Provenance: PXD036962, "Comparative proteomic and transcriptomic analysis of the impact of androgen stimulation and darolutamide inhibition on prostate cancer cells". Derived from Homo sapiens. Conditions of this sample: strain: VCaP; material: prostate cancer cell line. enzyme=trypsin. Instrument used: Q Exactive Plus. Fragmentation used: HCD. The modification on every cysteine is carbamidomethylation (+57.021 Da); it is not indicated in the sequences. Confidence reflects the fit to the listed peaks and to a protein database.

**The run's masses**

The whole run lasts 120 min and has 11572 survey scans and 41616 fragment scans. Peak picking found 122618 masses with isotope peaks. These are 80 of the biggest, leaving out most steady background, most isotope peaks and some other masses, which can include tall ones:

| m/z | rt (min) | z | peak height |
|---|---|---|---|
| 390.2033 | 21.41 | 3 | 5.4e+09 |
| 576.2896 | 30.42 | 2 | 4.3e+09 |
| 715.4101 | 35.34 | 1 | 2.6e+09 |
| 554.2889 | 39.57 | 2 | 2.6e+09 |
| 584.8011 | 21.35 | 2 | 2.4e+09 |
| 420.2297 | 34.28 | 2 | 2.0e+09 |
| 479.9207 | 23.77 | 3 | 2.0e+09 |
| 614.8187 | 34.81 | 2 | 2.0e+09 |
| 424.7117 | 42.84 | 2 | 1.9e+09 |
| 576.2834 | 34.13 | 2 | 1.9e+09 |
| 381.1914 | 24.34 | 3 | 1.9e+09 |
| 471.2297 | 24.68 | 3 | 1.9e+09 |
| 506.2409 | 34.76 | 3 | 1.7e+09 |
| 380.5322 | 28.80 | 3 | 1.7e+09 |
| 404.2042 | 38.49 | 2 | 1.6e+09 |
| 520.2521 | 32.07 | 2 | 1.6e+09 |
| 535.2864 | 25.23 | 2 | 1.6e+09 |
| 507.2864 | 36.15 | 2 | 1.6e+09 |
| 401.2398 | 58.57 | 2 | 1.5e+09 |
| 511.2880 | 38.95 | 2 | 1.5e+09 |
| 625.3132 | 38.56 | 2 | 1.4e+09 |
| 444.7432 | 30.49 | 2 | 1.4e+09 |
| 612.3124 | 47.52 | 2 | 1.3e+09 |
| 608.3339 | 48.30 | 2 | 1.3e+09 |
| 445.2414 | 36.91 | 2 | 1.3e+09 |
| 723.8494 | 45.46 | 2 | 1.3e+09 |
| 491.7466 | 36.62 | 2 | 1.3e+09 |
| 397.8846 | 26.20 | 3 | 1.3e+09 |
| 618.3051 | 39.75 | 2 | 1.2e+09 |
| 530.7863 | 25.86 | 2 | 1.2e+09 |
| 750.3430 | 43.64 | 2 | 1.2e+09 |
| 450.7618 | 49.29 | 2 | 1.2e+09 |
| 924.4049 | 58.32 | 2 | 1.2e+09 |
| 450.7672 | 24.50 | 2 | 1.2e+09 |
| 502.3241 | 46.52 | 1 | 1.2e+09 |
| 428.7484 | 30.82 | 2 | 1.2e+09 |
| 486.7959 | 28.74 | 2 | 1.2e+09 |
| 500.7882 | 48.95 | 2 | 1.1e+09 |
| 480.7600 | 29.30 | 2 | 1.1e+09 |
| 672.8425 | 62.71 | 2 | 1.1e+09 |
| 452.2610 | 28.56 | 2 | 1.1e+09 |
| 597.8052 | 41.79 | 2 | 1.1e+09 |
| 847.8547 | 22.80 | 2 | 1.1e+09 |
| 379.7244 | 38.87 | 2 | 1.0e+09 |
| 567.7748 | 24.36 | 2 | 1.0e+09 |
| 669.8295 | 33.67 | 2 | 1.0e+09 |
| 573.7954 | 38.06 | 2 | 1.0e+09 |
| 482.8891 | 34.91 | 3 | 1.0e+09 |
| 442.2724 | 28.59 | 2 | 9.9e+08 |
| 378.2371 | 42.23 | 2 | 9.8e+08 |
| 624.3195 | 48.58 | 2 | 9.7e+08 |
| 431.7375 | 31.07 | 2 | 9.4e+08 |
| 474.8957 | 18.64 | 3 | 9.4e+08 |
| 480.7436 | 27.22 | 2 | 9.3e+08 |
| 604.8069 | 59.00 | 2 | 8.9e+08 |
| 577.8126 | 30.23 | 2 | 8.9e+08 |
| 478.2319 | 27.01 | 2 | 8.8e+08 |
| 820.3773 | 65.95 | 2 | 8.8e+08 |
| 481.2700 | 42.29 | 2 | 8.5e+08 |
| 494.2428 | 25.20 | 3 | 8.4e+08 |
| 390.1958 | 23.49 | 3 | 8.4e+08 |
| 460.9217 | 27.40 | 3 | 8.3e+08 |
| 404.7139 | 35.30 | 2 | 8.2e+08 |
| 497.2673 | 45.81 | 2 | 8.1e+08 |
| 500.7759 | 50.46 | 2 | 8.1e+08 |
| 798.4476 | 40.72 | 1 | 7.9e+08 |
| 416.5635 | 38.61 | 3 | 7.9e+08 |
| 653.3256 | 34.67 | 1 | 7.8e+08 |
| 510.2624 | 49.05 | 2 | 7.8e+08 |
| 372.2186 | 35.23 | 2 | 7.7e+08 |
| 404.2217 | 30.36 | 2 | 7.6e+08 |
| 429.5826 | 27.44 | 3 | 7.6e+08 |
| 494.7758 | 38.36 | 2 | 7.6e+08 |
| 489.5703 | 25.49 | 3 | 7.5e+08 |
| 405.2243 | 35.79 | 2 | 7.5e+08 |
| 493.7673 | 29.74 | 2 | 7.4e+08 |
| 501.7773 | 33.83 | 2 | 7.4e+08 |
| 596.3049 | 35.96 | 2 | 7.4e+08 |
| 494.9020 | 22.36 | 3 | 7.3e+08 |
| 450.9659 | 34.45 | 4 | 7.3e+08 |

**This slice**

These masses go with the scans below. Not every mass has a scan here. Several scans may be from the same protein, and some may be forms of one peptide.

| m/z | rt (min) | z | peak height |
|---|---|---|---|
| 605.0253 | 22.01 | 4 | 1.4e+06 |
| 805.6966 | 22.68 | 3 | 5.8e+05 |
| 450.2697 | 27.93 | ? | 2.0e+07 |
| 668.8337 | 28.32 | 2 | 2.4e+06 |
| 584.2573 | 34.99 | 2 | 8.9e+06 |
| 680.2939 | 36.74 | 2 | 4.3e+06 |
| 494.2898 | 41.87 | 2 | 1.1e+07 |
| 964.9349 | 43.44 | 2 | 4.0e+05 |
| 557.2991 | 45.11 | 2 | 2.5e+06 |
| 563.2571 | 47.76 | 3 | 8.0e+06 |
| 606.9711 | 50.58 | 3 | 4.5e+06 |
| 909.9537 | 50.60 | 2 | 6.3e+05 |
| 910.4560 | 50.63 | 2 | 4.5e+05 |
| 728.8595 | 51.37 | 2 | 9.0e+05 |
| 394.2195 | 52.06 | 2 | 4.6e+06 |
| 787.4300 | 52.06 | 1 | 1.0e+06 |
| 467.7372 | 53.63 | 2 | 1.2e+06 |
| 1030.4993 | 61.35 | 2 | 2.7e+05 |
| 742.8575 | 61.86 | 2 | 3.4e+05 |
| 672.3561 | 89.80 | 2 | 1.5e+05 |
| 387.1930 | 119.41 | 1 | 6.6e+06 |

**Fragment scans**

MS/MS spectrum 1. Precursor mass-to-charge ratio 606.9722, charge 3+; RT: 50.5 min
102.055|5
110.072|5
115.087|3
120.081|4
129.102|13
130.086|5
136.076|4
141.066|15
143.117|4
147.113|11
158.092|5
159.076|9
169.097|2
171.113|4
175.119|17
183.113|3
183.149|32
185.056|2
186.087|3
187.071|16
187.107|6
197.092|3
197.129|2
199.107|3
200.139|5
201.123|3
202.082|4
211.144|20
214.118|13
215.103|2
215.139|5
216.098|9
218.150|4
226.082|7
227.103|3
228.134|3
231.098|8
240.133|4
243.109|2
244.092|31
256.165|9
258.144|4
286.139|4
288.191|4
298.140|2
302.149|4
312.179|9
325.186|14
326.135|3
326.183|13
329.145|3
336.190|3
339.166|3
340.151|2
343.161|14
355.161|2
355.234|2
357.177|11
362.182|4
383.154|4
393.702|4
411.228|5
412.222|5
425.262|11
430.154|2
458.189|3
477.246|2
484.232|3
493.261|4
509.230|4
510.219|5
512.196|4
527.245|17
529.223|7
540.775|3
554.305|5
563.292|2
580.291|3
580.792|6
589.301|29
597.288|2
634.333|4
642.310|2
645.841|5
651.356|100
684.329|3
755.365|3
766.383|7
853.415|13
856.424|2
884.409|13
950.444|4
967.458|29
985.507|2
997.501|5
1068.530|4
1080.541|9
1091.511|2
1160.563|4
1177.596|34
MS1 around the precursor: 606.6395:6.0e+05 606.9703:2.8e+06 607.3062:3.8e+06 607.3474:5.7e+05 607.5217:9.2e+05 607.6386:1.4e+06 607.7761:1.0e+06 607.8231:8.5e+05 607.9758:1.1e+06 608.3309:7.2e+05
Annotation: imm. E = 102.055; imm. H = 110.072; y1-NH3 = 158.092; a2 = 159.076; y1 = 175.119; int. IP-CO = 183.149; b2 = 187.071; int. DV-CO = 187.107; int. PE-CO = 199.107; int. LN-CO = 200.139; int. NS = 202.082; int. IP = 211.144; int. VN = 214.118; int. DV = 215.103; int. NE-CO = 216.098; int. NE-H2O = 226.082; int. PE = 227.103; int. LN = 228.134; int. NE = 244.092; a3 = 258.144; b3 = 286.139; y2 = 312.179; int. PLN = 325.186; y5(2+) = 326.183; int. DVN = 329.145; int. NEI-H2O = 339.166; int. VNE = 343.161; int. NEI = 357.177; b4-NH3 = 383.154; int. PLNS = 412.222; y3 = 425.262; int. DVNE = 458.189; int. PEIH = 477.246; y8(2+) = 484.232; b5-NH3 = 512.196; int. PLNSD = 527.245; b5 = 529.223; y9(2+) = 540.775; y4 = 554.305; y10-H2O(2+) = 580.291; y10-NH3(2+) = 580.792; y10(2+) = 589.301; y5-NH3 = 634.333; b6 = 642.310; y11(2+) = 645.841; y5 = 651.356; y6 = 766.383; y7 = 853.415; y8 = 967.458; y9 = 1080.541; y10-NH3 = 1160.563; y10 = 1177.596
Putative IDs:
#1 ADVNEIPLNSDPEIHR (confidence 99%)
Protein: BCLAF1 and THRAP3 family member 3 (BCLAF3, A2AJT9)

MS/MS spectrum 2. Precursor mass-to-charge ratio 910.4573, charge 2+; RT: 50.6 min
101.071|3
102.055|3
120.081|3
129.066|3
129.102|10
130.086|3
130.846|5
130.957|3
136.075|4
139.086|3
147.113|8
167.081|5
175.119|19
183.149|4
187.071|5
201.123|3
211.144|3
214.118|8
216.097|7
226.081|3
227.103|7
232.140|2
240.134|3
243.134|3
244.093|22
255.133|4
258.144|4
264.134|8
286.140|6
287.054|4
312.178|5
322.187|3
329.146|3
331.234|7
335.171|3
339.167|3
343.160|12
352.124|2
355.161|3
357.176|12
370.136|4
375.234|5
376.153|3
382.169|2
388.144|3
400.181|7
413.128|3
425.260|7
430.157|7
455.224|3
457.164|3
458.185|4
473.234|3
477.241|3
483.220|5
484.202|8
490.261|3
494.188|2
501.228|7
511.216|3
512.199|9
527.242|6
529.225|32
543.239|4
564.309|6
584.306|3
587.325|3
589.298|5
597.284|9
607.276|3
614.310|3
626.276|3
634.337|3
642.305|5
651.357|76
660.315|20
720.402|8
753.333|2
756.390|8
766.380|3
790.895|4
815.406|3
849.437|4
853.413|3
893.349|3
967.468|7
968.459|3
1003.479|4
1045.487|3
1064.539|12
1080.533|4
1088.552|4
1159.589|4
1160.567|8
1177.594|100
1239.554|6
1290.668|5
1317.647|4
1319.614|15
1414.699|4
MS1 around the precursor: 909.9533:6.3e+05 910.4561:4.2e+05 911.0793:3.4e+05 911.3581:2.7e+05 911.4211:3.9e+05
Annotation: imm. E = 102.055; y1 = 175.119; int. IP-CO = 183.149; b2 = 187.071; int. IP = 211.144; int. VN = 214.118; int. NE-CO = 216.097; int. NE-H2O = 226.081; int. PE = 227.103; int. EI = 243.134; int. NE = 244.093; a3 = 258.144; b3 = 286.140; y2 = 312.178; int. DVN = 329.146; int. NEI-H2O = 339.167; int. VNE = 343.160; int. NEI = 357.176; b4-H2O = 382.169; b4 = 400.181; y3 = 425.260; int. DVNE = 458.185; int. PEIH = 477.241; a5 = 501.228; b5-H2O = 511.216; b5-NH3 = 512.199; int. PLNSD = 527.242; b5 = 529.225; y10(2+) = 589.298; a6 = 614.310; y5-NH3 = 634.337; b6 = 642.305; y5 = 651.357; y6 = 766.380; y7 = 853.413; y8 = 967.468; y9 = 1080.533; y10-H2O = 1159.589; y10-NH3 = 1160.567; y10 = 1177.594; y11 = 1290.668
Putative IDs:
#1 ADVNEIPLNSDPEIHR via the M+1 peak (confidence 99%)
Protein: BCLAF1 and THRAP3 family member 3 (BCLAF3, A2AJT9)

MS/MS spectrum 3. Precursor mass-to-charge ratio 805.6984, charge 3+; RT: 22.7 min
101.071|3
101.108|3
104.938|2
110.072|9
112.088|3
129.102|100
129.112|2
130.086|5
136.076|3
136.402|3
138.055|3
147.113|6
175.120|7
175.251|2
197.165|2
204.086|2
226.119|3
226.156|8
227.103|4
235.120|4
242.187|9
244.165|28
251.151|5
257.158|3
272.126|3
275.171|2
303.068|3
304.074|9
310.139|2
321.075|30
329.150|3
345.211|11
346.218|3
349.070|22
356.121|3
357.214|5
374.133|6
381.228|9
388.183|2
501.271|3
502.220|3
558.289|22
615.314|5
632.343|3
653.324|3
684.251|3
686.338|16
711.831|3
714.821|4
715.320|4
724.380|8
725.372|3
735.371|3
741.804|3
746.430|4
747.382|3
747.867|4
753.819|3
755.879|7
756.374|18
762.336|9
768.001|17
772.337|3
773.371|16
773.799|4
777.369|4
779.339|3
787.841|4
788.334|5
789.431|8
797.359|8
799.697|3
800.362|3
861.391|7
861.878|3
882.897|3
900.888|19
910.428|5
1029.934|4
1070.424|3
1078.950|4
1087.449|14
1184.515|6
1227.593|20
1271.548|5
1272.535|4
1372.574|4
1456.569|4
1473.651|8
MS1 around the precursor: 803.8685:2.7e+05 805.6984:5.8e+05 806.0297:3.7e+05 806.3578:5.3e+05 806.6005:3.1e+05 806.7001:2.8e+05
Annotation: imm. K = 101.108; imm. H = 110.072; y1-H2O = 129.102; y1-NH3 = 130.086; y1 = 147.113; y2-H2O = 226.156; b2 = 242.187; y2 = 244.165; y3 = 345.211; b3 = 357.214; int. N[+0.9840]GSN = 374.133; int. KN[+0.9840]GS = 388.183; b5 = 501.271; b6 = 615.314; y6 = 686.338; y22(3+) = 768.001; y7 = 773.371; y15-NH3(2+) = 779.339; y15(2+) = 787.841; parent-H2O(3+) = 799.697; y17(2+) = 900.888; y8 = 910.428; y20(2+) = 1029.934; y21-NH3(2+) = 1078.950; y21(2+) = 1087.449; y11 = 1184.515; y12 = 1271.548; y13 = 1372.574; y14 = 1473.651
Putative IDs:
#1 IKN[+0.9840]GSNPETTTSGGCHSPEDTPK (confidence 99%)
Protein: Golgin subfamily A member 2 (GOLGA2, Q08379)

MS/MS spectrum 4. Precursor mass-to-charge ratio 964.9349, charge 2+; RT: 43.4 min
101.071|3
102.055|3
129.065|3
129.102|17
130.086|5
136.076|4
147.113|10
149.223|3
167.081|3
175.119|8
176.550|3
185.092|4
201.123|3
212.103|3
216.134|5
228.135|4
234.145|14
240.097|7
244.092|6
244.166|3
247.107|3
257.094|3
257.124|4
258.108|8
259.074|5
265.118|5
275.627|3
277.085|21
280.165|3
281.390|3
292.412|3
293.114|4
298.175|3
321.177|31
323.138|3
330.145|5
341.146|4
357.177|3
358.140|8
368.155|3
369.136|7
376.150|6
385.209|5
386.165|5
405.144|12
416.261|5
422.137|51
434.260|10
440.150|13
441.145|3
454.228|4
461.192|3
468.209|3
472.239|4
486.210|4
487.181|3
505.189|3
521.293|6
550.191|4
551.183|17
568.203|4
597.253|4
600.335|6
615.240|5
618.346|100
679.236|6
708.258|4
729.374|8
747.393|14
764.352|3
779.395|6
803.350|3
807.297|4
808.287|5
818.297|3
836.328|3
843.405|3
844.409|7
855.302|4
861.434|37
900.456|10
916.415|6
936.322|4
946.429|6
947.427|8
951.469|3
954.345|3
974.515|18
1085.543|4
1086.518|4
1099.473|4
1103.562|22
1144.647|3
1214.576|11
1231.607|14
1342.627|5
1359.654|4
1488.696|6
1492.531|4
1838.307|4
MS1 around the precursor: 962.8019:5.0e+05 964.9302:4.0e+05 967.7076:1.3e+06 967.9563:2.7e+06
Annotation: imm. Q = 101.071; a1 = 102.055; y1-H2O = 129.102; y1-NH3 = 130.086; imm. Y = 136.076; y1 = 147.113; int. PS-H2O = 167.081; int. PS = 185.092; int. SL = 201.123; y2-H2O = 216.134; int. IN = 228.135; y2 = 234.145; int. EQ-H2O = 240.097; int. NE = 244.092; int. QQ = 257.124; int. EQ = 258.108; int. M[+15.9949]E-H2O = 259.074; a2 = 265.118; int. M[+15.9949]E = 277.085; int. PSL-H2O = 280.165; b2 = 293.114; int. PSL = 298.175; y3 = 321.177; int. NEP = 341.146; int. EIN = 357.177; int. EQQ-H2O = 368.155; b3-CH4SO = 376.150; int. PSLS = 385.209; int. EQQ = 386.165; int. M[+15.9949]EQ = 405.144; b3-H2O = 422.137; y4 = 434.260; b3 = 440.150; int. INEP = 454.228; int. PSLSS = 472.239; b4-CH4SO = 505.189; y5 = 521.293; b4-H2O = 551.183; int. YM[+15.9949]EQ = 568.203; y6-H2O = 600.335; y6 = 618.346; b5-H2O = 679.236; y7-H2O = 729.374; y7 = 747.393; b6-H2O = 807.297; b6-NH3 = 808.287; y8-H2O = 843.405; y8-NH3 = 844.409; y8 = 861.434; b7 = 954.345; y9 = 974.515; y10-H2O = 1085.543; y10-NH3 = 1086.518; y10 = 1103.562; y11-NH3 = 1214.576; y11 = 1231.607; y12-NH3 = 1342.627; y12 = 1359.654; y13 = 1488.696
Putative IDs:
#1 EYM[+15.9949]EQQEINEPSLSSK via the M+1 peak (confidence 99%)
Protein: MARVEL domain-containing protein 2 (MARVELD2, Q8N4S9)

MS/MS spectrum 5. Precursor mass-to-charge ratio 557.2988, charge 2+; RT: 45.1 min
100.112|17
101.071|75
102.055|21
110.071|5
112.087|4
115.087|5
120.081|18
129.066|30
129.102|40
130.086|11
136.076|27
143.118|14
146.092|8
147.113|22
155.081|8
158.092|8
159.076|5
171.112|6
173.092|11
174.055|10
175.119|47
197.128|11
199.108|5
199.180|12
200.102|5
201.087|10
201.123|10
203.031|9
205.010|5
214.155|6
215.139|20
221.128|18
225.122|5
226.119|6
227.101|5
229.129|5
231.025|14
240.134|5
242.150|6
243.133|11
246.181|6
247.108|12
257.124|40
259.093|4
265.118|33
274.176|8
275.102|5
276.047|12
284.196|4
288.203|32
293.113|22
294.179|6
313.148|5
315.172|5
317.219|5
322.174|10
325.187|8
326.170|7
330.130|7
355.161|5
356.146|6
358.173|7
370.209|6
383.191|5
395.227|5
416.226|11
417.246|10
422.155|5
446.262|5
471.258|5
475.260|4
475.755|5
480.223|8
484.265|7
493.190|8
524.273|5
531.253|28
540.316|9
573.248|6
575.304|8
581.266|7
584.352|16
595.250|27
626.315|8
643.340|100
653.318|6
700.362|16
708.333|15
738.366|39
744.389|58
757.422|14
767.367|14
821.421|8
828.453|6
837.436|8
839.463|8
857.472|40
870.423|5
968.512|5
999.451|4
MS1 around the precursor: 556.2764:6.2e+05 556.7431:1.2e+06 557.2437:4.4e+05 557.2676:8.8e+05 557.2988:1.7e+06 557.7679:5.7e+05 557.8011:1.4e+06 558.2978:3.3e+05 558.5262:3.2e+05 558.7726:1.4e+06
Annotation: a2 = 101.071; imm. E = 102.055; imm. R-NH3 = 112.087; b2 = 129.066; y1-NH3 = 158.092; y1 = 175.119; a3 = 229.129; b3 = 257.124; y2 = 288.203; y5(2+) = 322.174; int. PEE = 356.146; b4 = 370.209; y3 = 417.246; b5 = 471.258; y8-H2O(2+) = 484.265; y5-NH3 = 626.315; y5 = 643.340; y6 = 744.389; y7-H2O = 839.463; y7 = 857.472; y8-NH3 = 968.512
Putative IDs:
#1 GAQLTPEELR (confidence 99%)
Protein: BLOC-2 complex member HPS6 (HPS6, Q86YV9)

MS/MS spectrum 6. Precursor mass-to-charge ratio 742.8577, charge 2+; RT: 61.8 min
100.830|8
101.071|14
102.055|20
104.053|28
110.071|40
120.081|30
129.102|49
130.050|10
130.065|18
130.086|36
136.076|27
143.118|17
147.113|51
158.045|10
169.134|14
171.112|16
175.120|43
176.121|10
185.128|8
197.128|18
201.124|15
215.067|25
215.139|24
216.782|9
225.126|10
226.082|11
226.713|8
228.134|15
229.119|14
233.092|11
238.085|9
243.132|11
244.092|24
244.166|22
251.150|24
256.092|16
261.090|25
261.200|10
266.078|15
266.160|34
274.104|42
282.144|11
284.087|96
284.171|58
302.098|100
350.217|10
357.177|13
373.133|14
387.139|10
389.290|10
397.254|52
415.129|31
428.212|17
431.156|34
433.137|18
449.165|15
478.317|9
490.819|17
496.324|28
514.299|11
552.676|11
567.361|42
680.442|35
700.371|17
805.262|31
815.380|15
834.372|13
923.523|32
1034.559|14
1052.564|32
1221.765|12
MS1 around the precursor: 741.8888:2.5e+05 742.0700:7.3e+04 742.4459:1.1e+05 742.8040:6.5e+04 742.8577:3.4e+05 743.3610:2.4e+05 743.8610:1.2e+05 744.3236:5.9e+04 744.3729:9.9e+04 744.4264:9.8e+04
Annotation: imm. E = 102.055; imm. M = 104.053; imm. H = 110.071; y1-H2O = 129.102; a1 = 130.050; y1-NH3 = 130.086; int. AV-CO = 143.118; y1 = 147.113; b1 = 158.045; int. AV = 171.112; int. IA = 185.128; b2 = 215.067; int. EI-CO = 215.139; int. EN-H2O = 226.082; int. EI = 243.132; int. EN = 244.092; int. LH = 251.150; int. ME = 261.090; y2-H2O = 266.160; a3 = 274.104; b3-H2O = 284.087; y2 = 284.171; b3 = 302.098; int. VLH = 350.217; int. NEI = 357.177; int. ENE = 373.133; y3 = 397.254; b4-H2O = 415.129; int. NEIA = 428.212; b4 = 433.137; y4 = 496.324; y5 = 567.361; y6 = 680.442; b7 = 805.262; y8 = 923.523; y9-H2O = 1034.559; y9 = 1052.564
Putative IDs:
#1 [+27.9949]-EGSMENEIAVLHK (confidence 90%)
Protein: Calcium/calmodulin-dependent protein kinase type 1 (CAMK1, Q14012)

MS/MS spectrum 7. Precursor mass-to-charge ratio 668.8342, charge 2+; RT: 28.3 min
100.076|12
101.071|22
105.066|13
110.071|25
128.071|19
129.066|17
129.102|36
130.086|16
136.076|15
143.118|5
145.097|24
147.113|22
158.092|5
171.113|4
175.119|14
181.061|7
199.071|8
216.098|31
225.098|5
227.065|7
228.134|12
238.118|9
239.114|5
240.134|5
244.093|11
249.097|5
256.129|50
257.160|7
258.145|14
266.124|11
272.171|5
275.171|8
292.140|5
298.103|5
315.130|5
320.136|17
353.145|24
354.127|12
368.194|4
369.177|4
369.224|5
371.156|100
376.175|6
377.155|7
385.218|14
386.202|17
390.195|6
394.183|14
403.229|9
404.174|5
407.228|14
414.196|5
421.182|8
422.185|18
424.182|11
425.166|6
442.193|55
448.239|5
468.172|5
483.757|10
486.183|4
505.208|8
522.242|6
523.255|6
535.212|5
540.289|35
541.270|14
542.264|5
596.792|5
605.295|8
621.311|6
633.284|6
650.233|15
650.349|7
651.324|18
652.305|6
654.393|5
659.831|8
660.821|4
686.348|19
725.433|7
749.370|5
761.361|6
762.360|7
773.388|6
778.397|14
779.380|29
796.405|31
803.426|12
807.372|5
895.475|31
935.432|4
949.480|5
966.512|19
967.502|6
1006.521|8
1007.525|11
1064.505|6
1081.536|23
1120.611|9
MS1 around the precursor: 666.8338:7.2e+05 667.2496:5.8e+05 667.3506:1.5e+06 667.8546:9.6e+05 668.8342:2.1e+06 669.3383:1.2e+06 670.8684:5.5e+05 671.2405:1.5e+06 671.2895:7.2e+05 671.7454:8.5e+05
Annotation: a1 = 100.076; imm. Q = 101.071; imm. H = 110.071; b1 = 128.071; y1-H2O = 129.102; y1-NH3 = 130.086; int. AV-CO = 143.118; y1 = 147.113; int. AV = 171.113; int. QD-CO = 216.098; a2 = 228.134; b2-H2O = 238.118; int. QD = 244.093; b2 = 256.129; y2-H2O = 257.160; y2-NH3 = 258.145; int. QH = 266.124; y2 = 275.171; int. QDA = 315.130; b3-H2O = 353.145; b3-NH3 = 354.127; b3 = 371.156; y3-H2O = 385.218; y3-NH3 = 386.202; y6-NH3(2+) = 390.195; int. QQH = 394.183; y3 = 403.229; a4 = 414.196; b4-H2O = 424.182; b4-NH3 = 425.166; b4 = 442.193; y7(2+) = 448.239; y8(2+) = 483.757; int. QQHQ = 522.242; b5-H2O = 523.255; y4 = 540.289; y10-NH3(2+) = 596.792; y5-NH3 = 651.324; parent-H2O(2+) = 659.831; y6 = 796.405; y7 = 895.475; y8-NH3 = 949.480; y8 = 966.512; y9-NH3 = 1064.505; y9 = 1081.536
Putative IDs:
#1 [+27.9949]-VQDAVQQHQQK (confidence 85%)
Protein: ATPase family AAA domain-containing protein 3A (ATAD3A, Q9NVI7)

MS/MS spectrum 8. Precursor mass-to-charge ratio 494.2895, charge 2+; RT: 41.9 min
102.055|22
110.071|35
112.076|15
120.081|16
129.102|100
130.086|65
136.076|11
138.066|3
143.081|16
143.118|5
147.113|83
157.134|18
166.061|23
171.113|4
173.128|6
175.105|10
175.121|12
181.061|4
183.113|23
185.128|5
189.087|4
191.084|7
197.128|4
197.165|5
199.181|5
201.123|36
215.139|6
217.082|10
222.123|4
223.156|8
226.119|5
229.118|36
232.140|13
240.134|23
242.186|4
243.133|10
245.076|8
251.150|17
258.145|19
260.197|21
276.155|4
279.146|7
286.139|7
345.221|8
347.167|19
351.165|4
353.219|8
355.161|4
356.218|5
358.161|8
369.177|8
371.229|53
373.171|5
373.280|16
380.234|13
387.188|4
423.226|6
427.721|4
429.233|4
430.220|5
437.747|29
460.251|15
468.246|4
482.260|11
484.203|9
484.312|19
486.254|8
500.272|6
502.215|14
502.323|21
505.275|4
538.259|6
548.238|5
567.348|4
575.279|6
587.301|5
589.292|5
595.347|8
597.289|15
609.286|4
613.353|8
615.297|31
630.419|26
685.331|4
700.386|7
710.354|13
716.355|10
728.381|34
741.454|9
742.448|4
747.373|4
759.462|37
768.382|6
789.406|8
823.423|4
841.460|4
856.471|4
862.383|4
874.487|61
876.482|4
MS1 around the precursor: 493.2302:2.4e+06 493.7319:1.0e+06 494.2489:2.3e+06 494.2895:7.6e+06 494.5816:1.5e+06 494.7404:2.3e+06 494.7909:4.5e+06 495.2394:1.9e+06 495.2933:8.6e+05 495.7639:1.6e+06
Annotation: imm. E = 102.055; y1-H2O = 129.102; y1-NH3 = 130.086; y1 = 147.113; a2 = 201.123; int. EL-CO = 215.139; int. DE-CO = 217.082; b2 = 229.118; int. EK-H2O = 240.134; y2-H2O = 242.186; int. EL = 243.133; int. DE = 245.076; int. EK = 258.145; y2 = 260.197; int. DEK-H2O = 355.161; int. ELL = 356.218; b3 = 358.161; int. EKE-H2O = 369.177; y6-H2O(2+) = 371.229; int. DEK = 373.171; y3 = 373.280; y6(2+) = 380.234; int. EKE = 387.188; y7-NH3(2+) = 429.233; y7(2+) = 437.747; b4-H2O = 468.246; y4-H2O = 484.312; b4 = 486.254; int. EKEL = 500.272; int. DEKE = 502.215; y4 = 502.323; a5 = 587.301; b5-H2O = 597.289; b5 = 615.297; y5 = 630.419; a6 = 700.386; b6 = 728.381; y6-H2O = 741.454; y6 = 759.462; b7 = 841.460; y7-H2O = 856.471; y7 = 874.487
Putative IDs:
#1 LDEKELLK (confidence 99%)
Protein: Rab3 GTPase-activating protein non-catalytic subunit (RAB3GAP2, Q9H2M9)

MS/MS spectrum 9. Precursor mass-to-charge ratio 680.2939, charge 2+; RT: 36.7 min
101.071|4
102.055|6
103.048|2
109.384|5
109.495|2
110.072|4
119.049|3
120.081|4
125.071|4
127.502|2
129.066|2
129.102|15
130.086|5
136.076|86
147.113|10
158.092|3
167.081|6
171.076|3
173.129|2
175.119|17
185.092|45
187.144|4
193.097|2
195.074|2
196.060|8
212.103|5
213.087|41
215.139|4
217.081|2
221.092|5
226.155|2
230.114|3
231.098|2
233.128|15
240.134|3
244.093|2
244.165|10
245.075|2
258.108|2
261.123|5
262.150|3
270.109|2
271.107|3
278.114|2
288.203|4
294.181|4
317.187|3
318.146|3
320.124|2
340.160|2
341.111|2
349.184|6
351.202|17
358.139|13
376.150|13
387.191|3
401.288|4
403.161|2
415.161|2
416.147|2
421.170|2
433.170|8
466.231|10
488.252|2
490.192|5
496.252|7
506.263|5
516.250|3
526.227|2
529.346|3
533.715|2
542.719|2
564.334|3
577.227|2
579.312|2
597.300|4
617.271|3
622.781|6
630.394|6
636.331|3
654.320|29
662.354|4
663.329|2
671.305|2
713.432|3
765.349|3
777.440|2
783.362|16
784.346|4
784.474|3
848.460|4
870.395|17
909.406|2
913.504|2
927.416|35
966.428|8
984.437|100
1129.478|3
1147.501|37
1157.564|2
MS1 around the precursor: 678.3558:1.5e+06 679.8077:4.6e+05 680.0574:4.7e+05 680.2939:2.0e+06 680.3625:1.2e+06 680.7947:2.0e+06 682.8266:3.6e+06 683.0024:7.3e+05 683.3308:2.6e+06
Annotation: imm. E = 102.055; imm. F = 120.081; imm. Y = 136.076; y1-NH3 = 158.092; y1 = 175.119; a2 = 185.092; int. YG-CO = 193.097; b2-H2O = 195.074; b2 = 213.087; int. SE = 217.081; int. YG = 221.092; int. PY-CO = 233.128; int. PY = 261.123; y2 = 262.150; int. YGG = 278.114; int. PYG = 318.146; y3 = 349.184; b3-H2O = 358.139; b3 = 376.150; b4-H2O = 415.161; b4 = 433.170; b5 = 490.192; y4 = 496.252; b6 = 577.227; y5 = 597.300; y12(2+) = 622.781; y6 = 654.320; y7-H2O = 765.349; y7 = 783.362; y8 = 870.395; y9-H2O = 909.406; y9 = 927.416; y10-H2O = 966.428; y10 = 984.437; y11 = 1147.501
Putative IDs:
#1 DPYGGSEGTFSSR (confidence 99%)
Protein: MARVEL domain-containing protein 2 (MARVELD2, Q8N4S9)

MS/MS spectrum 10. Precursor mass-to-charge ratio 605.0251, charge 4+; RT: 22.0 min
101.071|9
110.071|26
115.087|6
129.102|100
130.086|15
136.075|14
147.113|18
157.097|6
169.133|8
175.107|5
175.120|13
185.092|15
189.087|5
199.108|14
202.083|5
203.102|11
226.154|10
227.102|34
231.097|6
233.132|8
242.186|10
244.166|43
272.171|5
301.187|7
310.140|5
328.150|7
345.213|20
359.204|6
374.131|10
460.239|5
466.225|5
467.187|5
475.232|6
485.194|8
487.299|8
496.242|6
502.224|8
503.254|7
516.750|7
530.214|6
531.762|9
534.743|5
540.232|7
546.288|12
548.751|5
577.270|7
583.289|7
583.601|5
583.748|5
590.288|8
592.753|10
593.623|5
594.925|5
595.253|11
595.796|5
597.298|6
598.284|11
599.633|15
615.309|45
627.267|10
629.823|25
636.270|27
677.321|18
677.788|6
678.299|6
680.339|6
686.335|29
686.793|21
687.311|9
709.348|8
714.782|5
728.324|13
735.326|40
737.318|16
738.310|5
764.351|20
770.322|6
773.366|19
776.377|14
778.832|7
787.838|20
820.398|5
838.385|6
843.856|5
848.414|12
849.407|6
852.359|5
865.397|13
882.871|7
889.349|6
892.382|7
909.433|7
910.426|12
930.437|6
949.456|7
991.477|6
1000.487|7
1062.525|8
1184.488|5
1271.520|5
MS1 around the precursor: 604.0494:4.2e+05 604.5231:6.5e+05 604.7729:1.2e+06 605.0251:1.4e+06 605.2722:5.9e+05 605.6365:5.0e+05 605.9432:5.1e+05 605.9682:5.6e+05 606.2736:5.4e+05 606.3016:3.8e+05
Annotation: imm. H = 110.071; y1-H2O = 129.102; y1-NH3 = 130.086; y1 = 147.113; b4-NH3(2+) = 199.108; int. SGG = 202.083; y2-H2O = 226.154; b2 = 242.186; y2 = 244.166; int. PET-H2O = 310.140; int. PET = 328.150; y3 = 345.213; int. N[+0.9840]GSN = 374.131; y4 = 460.239; int. PEDTP = 540.232; y11-H2O(2+) = 583.748; y11(2+) = 592.753; b6-H2O = 597.298; b6-NH3 = 598.284; b6 = 615.309; y12-H2O(2+) = 627.267; y12(2+) = 636.270; y13-H2O(2+) = 677.788; y6 = 686.335; y13(2+) = 686.793; y14(2+) = 737.318; y7 = 773.366; y15-H2O(2+) = 778.832; y15(2+) = 787.838; y16-NH3(2+) = 843.856; y16(2+) = 852.359; y17-NH3(2+) = 892.382; y8 = 910.426; y11 = 1184.488; y12 = 1271.520
Putative IDs:
#1 IKN[+0.9840]GSNPETTTSGGCHSPEDTPK via the M+2 peak (confidence 70%)
#2 IKNGSN[+0.9840]PETTTSGGCHSPEDTPK via the M+2 peak (confidence 15%)
Protein: Golgin subfamily A member 2 (GOLGA2, Q08379)

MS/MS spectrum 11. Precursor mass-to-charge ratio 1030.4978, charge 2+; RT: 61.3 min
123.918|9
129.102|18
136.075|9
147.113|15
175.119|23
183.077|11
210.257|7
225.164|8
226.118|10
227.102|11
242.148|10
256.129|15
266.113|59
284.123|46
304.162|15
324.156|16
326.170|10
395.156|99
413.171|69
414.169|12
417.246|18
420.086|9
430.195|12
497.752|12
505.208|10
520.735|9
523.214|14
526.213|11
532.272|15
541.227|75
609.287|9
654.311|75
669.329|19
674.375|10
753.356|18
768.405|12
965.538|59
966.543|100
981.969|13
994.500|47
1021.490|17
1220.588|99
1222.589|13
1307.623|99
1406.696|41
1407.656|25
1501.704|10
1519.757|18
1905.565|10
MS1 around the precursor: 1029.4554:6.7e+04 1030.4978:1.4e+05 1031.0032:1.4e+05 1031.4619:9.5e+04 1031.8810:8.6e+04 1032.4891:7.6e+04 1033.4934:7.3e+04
Annotation: y1 = 175.119; b2 = 183.077; int. PE = 227.102; int. QL = 242.148; a3 = 256.129; b3-H2O = 266.113; b3 = 284.123; y2 = 304.162; int. PEP = 324.156; int. PEV = 326.170; b4-H2O = 395.156; b4 = 413.171; y3 = 417.246; b5-H2O = 523.214; y4 = 532.272; b5 = 541.227; b6 = 654.311; y5 = 669.329; y6 = 768.405; y8 = 994.500; parent-H2O(2+) = 1021.490; y10 = 1220.588; y11 = 1307.623; y12 = 1406.696; y13 = 1519.757
Putative IDs:
#1 [+27.9949]-GPTEQLVSPEPEVHDIER (confidence 90%)
Protein: Protein phosphatase 1A (PPM1A, P35813)

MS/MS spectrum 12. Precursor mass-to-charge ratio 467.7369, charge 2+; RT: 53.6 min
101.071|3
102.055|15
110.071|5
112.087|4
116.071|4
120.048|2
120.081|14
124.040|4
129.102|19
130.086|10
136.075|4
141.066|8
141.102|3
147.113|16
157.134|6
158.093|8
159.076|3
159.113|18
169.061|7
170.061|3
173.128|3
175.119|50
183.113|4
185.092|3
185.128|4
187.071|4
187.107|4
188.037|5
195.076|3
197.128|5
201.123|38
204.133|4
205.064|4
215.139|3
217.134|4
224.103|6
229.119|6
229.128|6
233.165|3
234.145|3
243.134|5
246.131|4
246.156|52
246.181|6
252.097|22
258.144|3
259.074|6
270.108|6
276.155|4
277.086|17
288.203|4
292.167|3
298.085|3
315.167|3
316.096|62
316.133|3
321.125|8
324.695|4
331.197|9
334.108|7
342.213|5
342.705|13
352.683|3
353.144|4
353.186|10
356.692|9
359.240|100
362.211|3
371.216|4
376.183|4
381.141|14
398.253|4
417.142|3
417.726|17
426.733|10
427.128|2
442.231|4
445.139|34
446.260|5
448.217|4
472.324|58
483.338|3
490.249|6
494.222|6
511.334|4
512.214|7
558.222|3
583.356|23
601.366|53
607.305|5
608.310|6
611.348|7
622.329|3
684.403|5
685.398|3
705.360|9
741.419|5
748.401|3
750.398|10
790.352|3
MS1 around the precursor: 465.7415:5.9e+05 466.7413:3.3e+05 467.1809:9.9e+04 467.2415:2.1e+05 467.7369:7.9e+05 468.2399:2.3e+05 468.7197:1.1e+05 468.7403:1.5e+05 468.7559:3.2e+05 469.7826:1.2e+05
Annotation: a1 = 102.055; imm. R-NH3 = 112.087; int. LA-CO = 157.134; y1-NH3 = 158.093; a2 = 159.076; b2-H2O = 169.061; y1 = 175.119; int. LA = 185.128; b2 = 187.071; int. GM[+15.9949] = 205.064; int. EL-CO = 215.139; y2-NH3 = 229.128; int. EL = 243.134; y2 = 246.156; int. M[+15.9949]E-H2O = 259.074; b3-CH4SO = 270.108; int. M[+15.9949]E = 277.086; b3-H2O = 316.096; b3 = 334.108; y3-NH3 = 342.213; y3 = 359.240; b4-H2O = 445.139; y4 = 472.324; b5-H2O = 558.222; y5-H2O = 583.356; y5 = 601.366; y6-CH4SO = 684.403; y6 = 748.401
Putative IDs:
#1 EGM[+15.9949]ELLAR (confidence 99%)
Protein: Rab3 GTPase-activating protein non-catalytic subunit (RAB3GAP2, Q9H2M9)

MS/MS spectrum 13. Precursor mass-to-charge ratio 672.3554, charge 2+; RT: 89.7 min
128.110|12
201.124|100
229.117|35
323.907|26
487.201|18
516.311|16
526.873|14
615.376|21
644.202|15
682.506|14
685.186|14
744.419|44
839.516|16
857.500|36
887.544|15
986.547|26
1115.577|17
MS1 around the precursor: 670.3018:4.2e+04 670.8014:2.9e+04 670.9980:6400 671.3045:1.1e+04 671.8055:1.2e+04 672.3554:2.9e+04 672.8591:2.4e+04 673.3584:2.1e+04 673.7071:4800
Annotation: a2 = 201.124; b2 = 229.117; b4 = 487.201; y4 = 516.311; y5 = 615.376; y6 = 744.419; y7 = 857.500; y8 = 986.547; y9 = 1115.577
Putative IDs:
#1 DLEELEVILRD (confidence 99%)
Protein: Regulator of microtubule dynamics protein 3 (RMDN3, Q96TC7)

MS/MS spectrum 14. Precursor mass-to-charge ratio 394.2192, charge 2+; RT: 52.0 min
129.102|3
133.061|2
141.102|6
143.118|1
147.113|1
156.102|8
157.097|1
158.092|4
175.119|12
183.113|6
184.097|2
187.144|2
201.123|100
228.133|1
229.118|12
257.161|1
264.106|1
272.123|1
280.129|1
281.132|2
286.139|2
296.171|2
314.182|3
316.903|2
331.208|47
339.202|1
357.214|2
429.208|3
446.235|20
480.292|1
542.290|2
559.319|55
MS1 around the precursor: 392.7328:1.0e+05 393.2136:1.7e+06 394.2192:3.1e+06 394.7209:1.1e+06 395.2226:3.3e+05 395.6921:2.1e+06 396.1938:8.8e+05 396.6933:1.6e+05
Annotation: int. GV-CO = 129.102; int. GV = 157.097; y1-NH3 = 158.092; y1 = 175.119; a2 = 201.123; b2 = 229.118; y2-NH3 = 257.161; int. DGV = 272.123; int. LDG = 286.139; y3-NH3 = 314.182; y3 = 331.208; y4-NH3 = 429.208; y4 = 446.235; y5-NH3 = 542.290; y5 = 559.319
Putative IDs:
#1 DILDGVR (confidence 95%)
Protein: BRCA1-A complex subunit RAP80 (UIMC1, Q96RL1)

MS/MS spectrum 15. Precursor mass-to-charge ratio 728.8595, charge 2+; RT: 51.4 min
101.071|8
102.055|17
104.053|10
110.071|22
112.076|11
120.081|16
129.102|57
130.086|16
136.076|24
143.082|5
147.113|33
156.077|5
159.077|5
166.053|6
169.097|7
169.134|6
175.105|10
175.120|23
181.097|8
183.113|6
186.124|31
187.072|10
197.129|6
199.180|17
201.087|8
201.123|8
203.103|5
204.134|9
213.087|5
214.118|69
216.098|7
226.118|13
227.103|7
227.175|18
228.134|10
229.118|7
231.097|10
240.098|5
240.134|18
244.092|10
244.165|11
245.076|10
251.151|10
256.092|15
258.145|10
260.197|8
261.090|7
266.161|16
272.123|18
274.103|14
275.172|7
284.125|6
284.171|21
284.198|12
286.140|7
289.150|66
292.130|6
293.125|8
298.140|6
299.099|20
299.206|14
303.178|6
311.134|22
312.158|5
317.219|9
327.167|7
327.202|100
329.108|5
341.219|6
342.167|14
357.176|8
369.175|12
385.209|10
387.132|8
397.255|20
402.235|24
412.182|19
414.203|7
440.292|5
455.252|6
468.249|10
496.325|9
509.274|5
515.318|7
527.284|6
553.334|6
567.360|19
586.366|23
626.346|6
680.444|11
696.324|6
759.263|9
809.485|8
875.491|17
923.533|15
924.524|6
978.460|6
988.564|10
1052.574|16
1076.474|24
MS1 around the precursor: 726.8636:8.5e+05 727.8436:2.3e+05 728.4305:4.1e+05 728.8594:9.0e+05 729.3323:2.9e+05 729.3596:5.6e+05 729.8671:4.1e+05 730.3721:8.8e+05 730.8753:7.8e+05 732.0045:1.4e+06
Relative to scan 6, this peptide measures about 28.00 Da lighter. The peaks in common include scan 6's y1, y2, y3, y4, y5, y6, y8 and y9. Moved by the same mass: scan 6's b2 to 187.072, b3 to 274.103.
Annotation: a1 = 102.055; imm. M = 104.053; imm. H = 110.071; y1-H2O = 129.102; y1-NH3 = 130.086; y1 = 147.113; a2 = 159.077; b2 = 187.072; b3-H2O = 256.092; y2-H2O = 266.161; b3 = 274.103; y2 = 284.171; int. IAV = 284.198; int. NEI = 357.176; b4-H2O = 387.132; y3 = 397.255; y4 = 496.325; y5 = 567.360; y6 = 680.444; b7-H2O = 759.263; y7 = 809.485; y8 = 923.533; y9 = 1052.574
Putative IDs:
#1 EGSMENEIAVLHK (confidence 99%)
Protein: Calcium/calmodulin-dependent protein kinase type 1 (CAMK1, Q14012)

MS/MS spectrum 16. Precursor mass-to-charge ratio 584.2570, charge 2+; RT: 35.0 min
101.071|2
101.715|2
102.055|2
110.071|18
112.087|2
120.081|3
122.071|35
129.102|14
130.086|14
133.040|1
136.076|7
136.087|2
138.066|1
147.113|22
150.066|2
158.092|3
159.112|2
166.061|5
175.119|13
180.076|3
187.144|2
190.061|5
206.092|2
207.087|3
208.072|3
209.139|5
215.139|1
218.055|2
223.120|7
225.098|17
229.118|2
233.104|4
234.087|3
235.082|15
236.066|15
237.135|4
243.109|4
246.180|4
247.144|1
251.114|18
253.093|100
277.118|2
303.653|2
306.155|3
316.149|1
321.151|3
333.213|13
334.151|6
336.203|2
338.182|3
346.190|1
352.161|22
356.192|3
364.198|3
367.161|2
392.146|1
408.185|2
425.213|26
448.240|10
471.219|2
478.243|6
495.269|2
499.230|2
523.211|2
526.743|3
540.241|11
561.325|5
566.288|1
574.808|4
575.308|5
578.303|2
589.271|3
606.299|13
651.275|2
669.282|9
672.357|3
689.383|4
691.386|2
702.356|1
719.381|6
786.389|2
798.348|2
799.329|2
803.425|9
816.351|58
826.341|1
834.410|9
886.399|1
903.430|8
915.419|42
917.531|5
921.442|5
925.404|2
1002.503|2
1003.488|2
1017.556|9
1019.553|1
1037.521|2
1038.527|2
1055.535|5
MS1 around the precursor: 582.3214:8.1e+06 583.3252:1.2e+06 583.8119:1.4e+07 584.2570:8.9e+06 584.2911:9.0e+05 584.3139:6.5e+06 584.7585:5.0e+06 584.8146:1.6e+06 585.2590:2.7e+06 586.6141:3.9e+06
Annotation: imm. E = 102.055; imm. H = 110.071; imm. R-NH3 = 112.087; imm. F = 120.081; imm. Y = 136.076; y1-NH3 = 158.092; y1 = 175.119; int. HV-CO = 209.139; a2 = 225.098; b2-H2O = 235.082; int. HV = 237.135; int. VF = 247.144; b2 = 253.093; int. FE = 277.118; y2-NH3 = 321.151; b3-H2O = 334.151; y2 = 338.182; b3 = 352.161; int. FED = 392.146; y3-NH3 = 408.185; y3 = 425.213; b4 = 499.230; y4-NH3 = 523.211; y8(2+) = 526.743; y4 = 540.241; y5-H2O = 651.275; y5 = 669.282; y6-H2O = 798.348; y6-NH3 = 799.329; y6 = 816.351; y7 = 915.419
Putative IDs:
#1 DHVFEDSYR (confidence 99%)
Protein: E3 ubiquitin-protein ligase HUWE1 (HUWE1, Q7Z6Z7)

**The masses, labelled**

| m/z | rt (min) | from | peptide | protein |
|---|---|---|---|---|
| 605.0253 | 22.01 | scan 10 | IKN[+0.9840]GSNPETTTSGGCHSPEDTPK via the M+2 peak (uncertain) | GOLGA2 |
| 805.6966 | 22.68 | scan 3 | IKN[+0.9840]GSNPETTTSGGCHSPEDTPK | GOLGA2 |
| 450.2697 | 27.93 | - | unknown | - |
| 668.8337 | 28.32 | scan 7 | [+27.9949]-VQDAVQQHQQK | ATAD3A |
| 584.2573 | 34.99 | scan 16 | DHVFEDSYR | HUWE1 |
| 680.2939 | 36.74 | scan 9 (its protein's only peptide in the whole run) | DPYGGSEGTFSSR | MARVELD2 (rests on one peptide) |
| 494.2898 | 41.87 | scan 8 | LDEKELLK | RAB3GAP2 |
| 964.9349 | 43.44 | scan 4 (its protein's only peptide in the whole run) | EYM[+15.9949]EQQEINEPSLSSK via the M+1 peak | MARVELD2 (rests on one peptide) |
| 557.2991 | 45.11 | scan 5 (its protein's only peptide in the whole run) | GAQLTPEELR | HPS6 (rests on one peptide) |
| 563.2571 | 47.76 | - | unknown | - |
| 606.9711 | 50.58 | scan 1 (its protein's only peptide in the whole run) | ADVNEIPLNSDPEIHR | BCLAF3 (rests on one peptide) |
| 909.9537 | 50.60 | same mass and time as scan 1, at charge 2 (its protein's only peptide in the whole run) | ADVNEIPLNSDPEIHR | BCLAF3 (rests on one peptide) |
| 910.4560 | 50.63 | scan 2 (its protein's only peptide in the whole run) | ADVNEIPLNSDPEIHR via the M+1 peak | BCLAF3 (rests on one peptide) |
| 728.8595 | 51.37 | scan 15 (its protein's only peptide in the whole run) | EGSMENEIAVLHK | CAMK1 (rests on one peptide) |
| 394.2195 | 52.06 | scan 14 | DILDGVR | UIMC1 |
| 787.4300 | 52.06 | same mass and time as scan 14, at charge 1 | DILDGVR | UIMC1 |
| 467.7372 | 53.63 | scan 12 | EGM[+15.9949]ELLAR | RAB3GAP2 |
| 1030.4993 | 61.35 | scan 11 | [+27.9949]-GPTEQLVSPEPEVHDIER | PPM1A |
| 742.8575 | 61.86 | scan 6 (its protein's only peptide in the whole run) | [+27.9949]-EGSMENEIAVLHK | CAMK1 (rests on one peptide) |
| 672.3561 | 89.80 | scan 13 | DLEELEVILRD | RMDN3 |
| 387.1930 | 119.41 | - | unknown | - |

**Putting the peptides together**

- Scans 4 and 9: 2 peptides of MARVEL domain-containing protein 2 (MARVELD2, Q8N4S9). These scans cover residues 135-147 and 376-391 of its 558 residues.
- Scans 8 and 12: 2 peptides of Rab3 GTPase-activating protein non-catalytic subunit (RAB3GAP2, Q9H2M9). These scans cover residues 674-681 and 1323-1330 of its 1393 residues.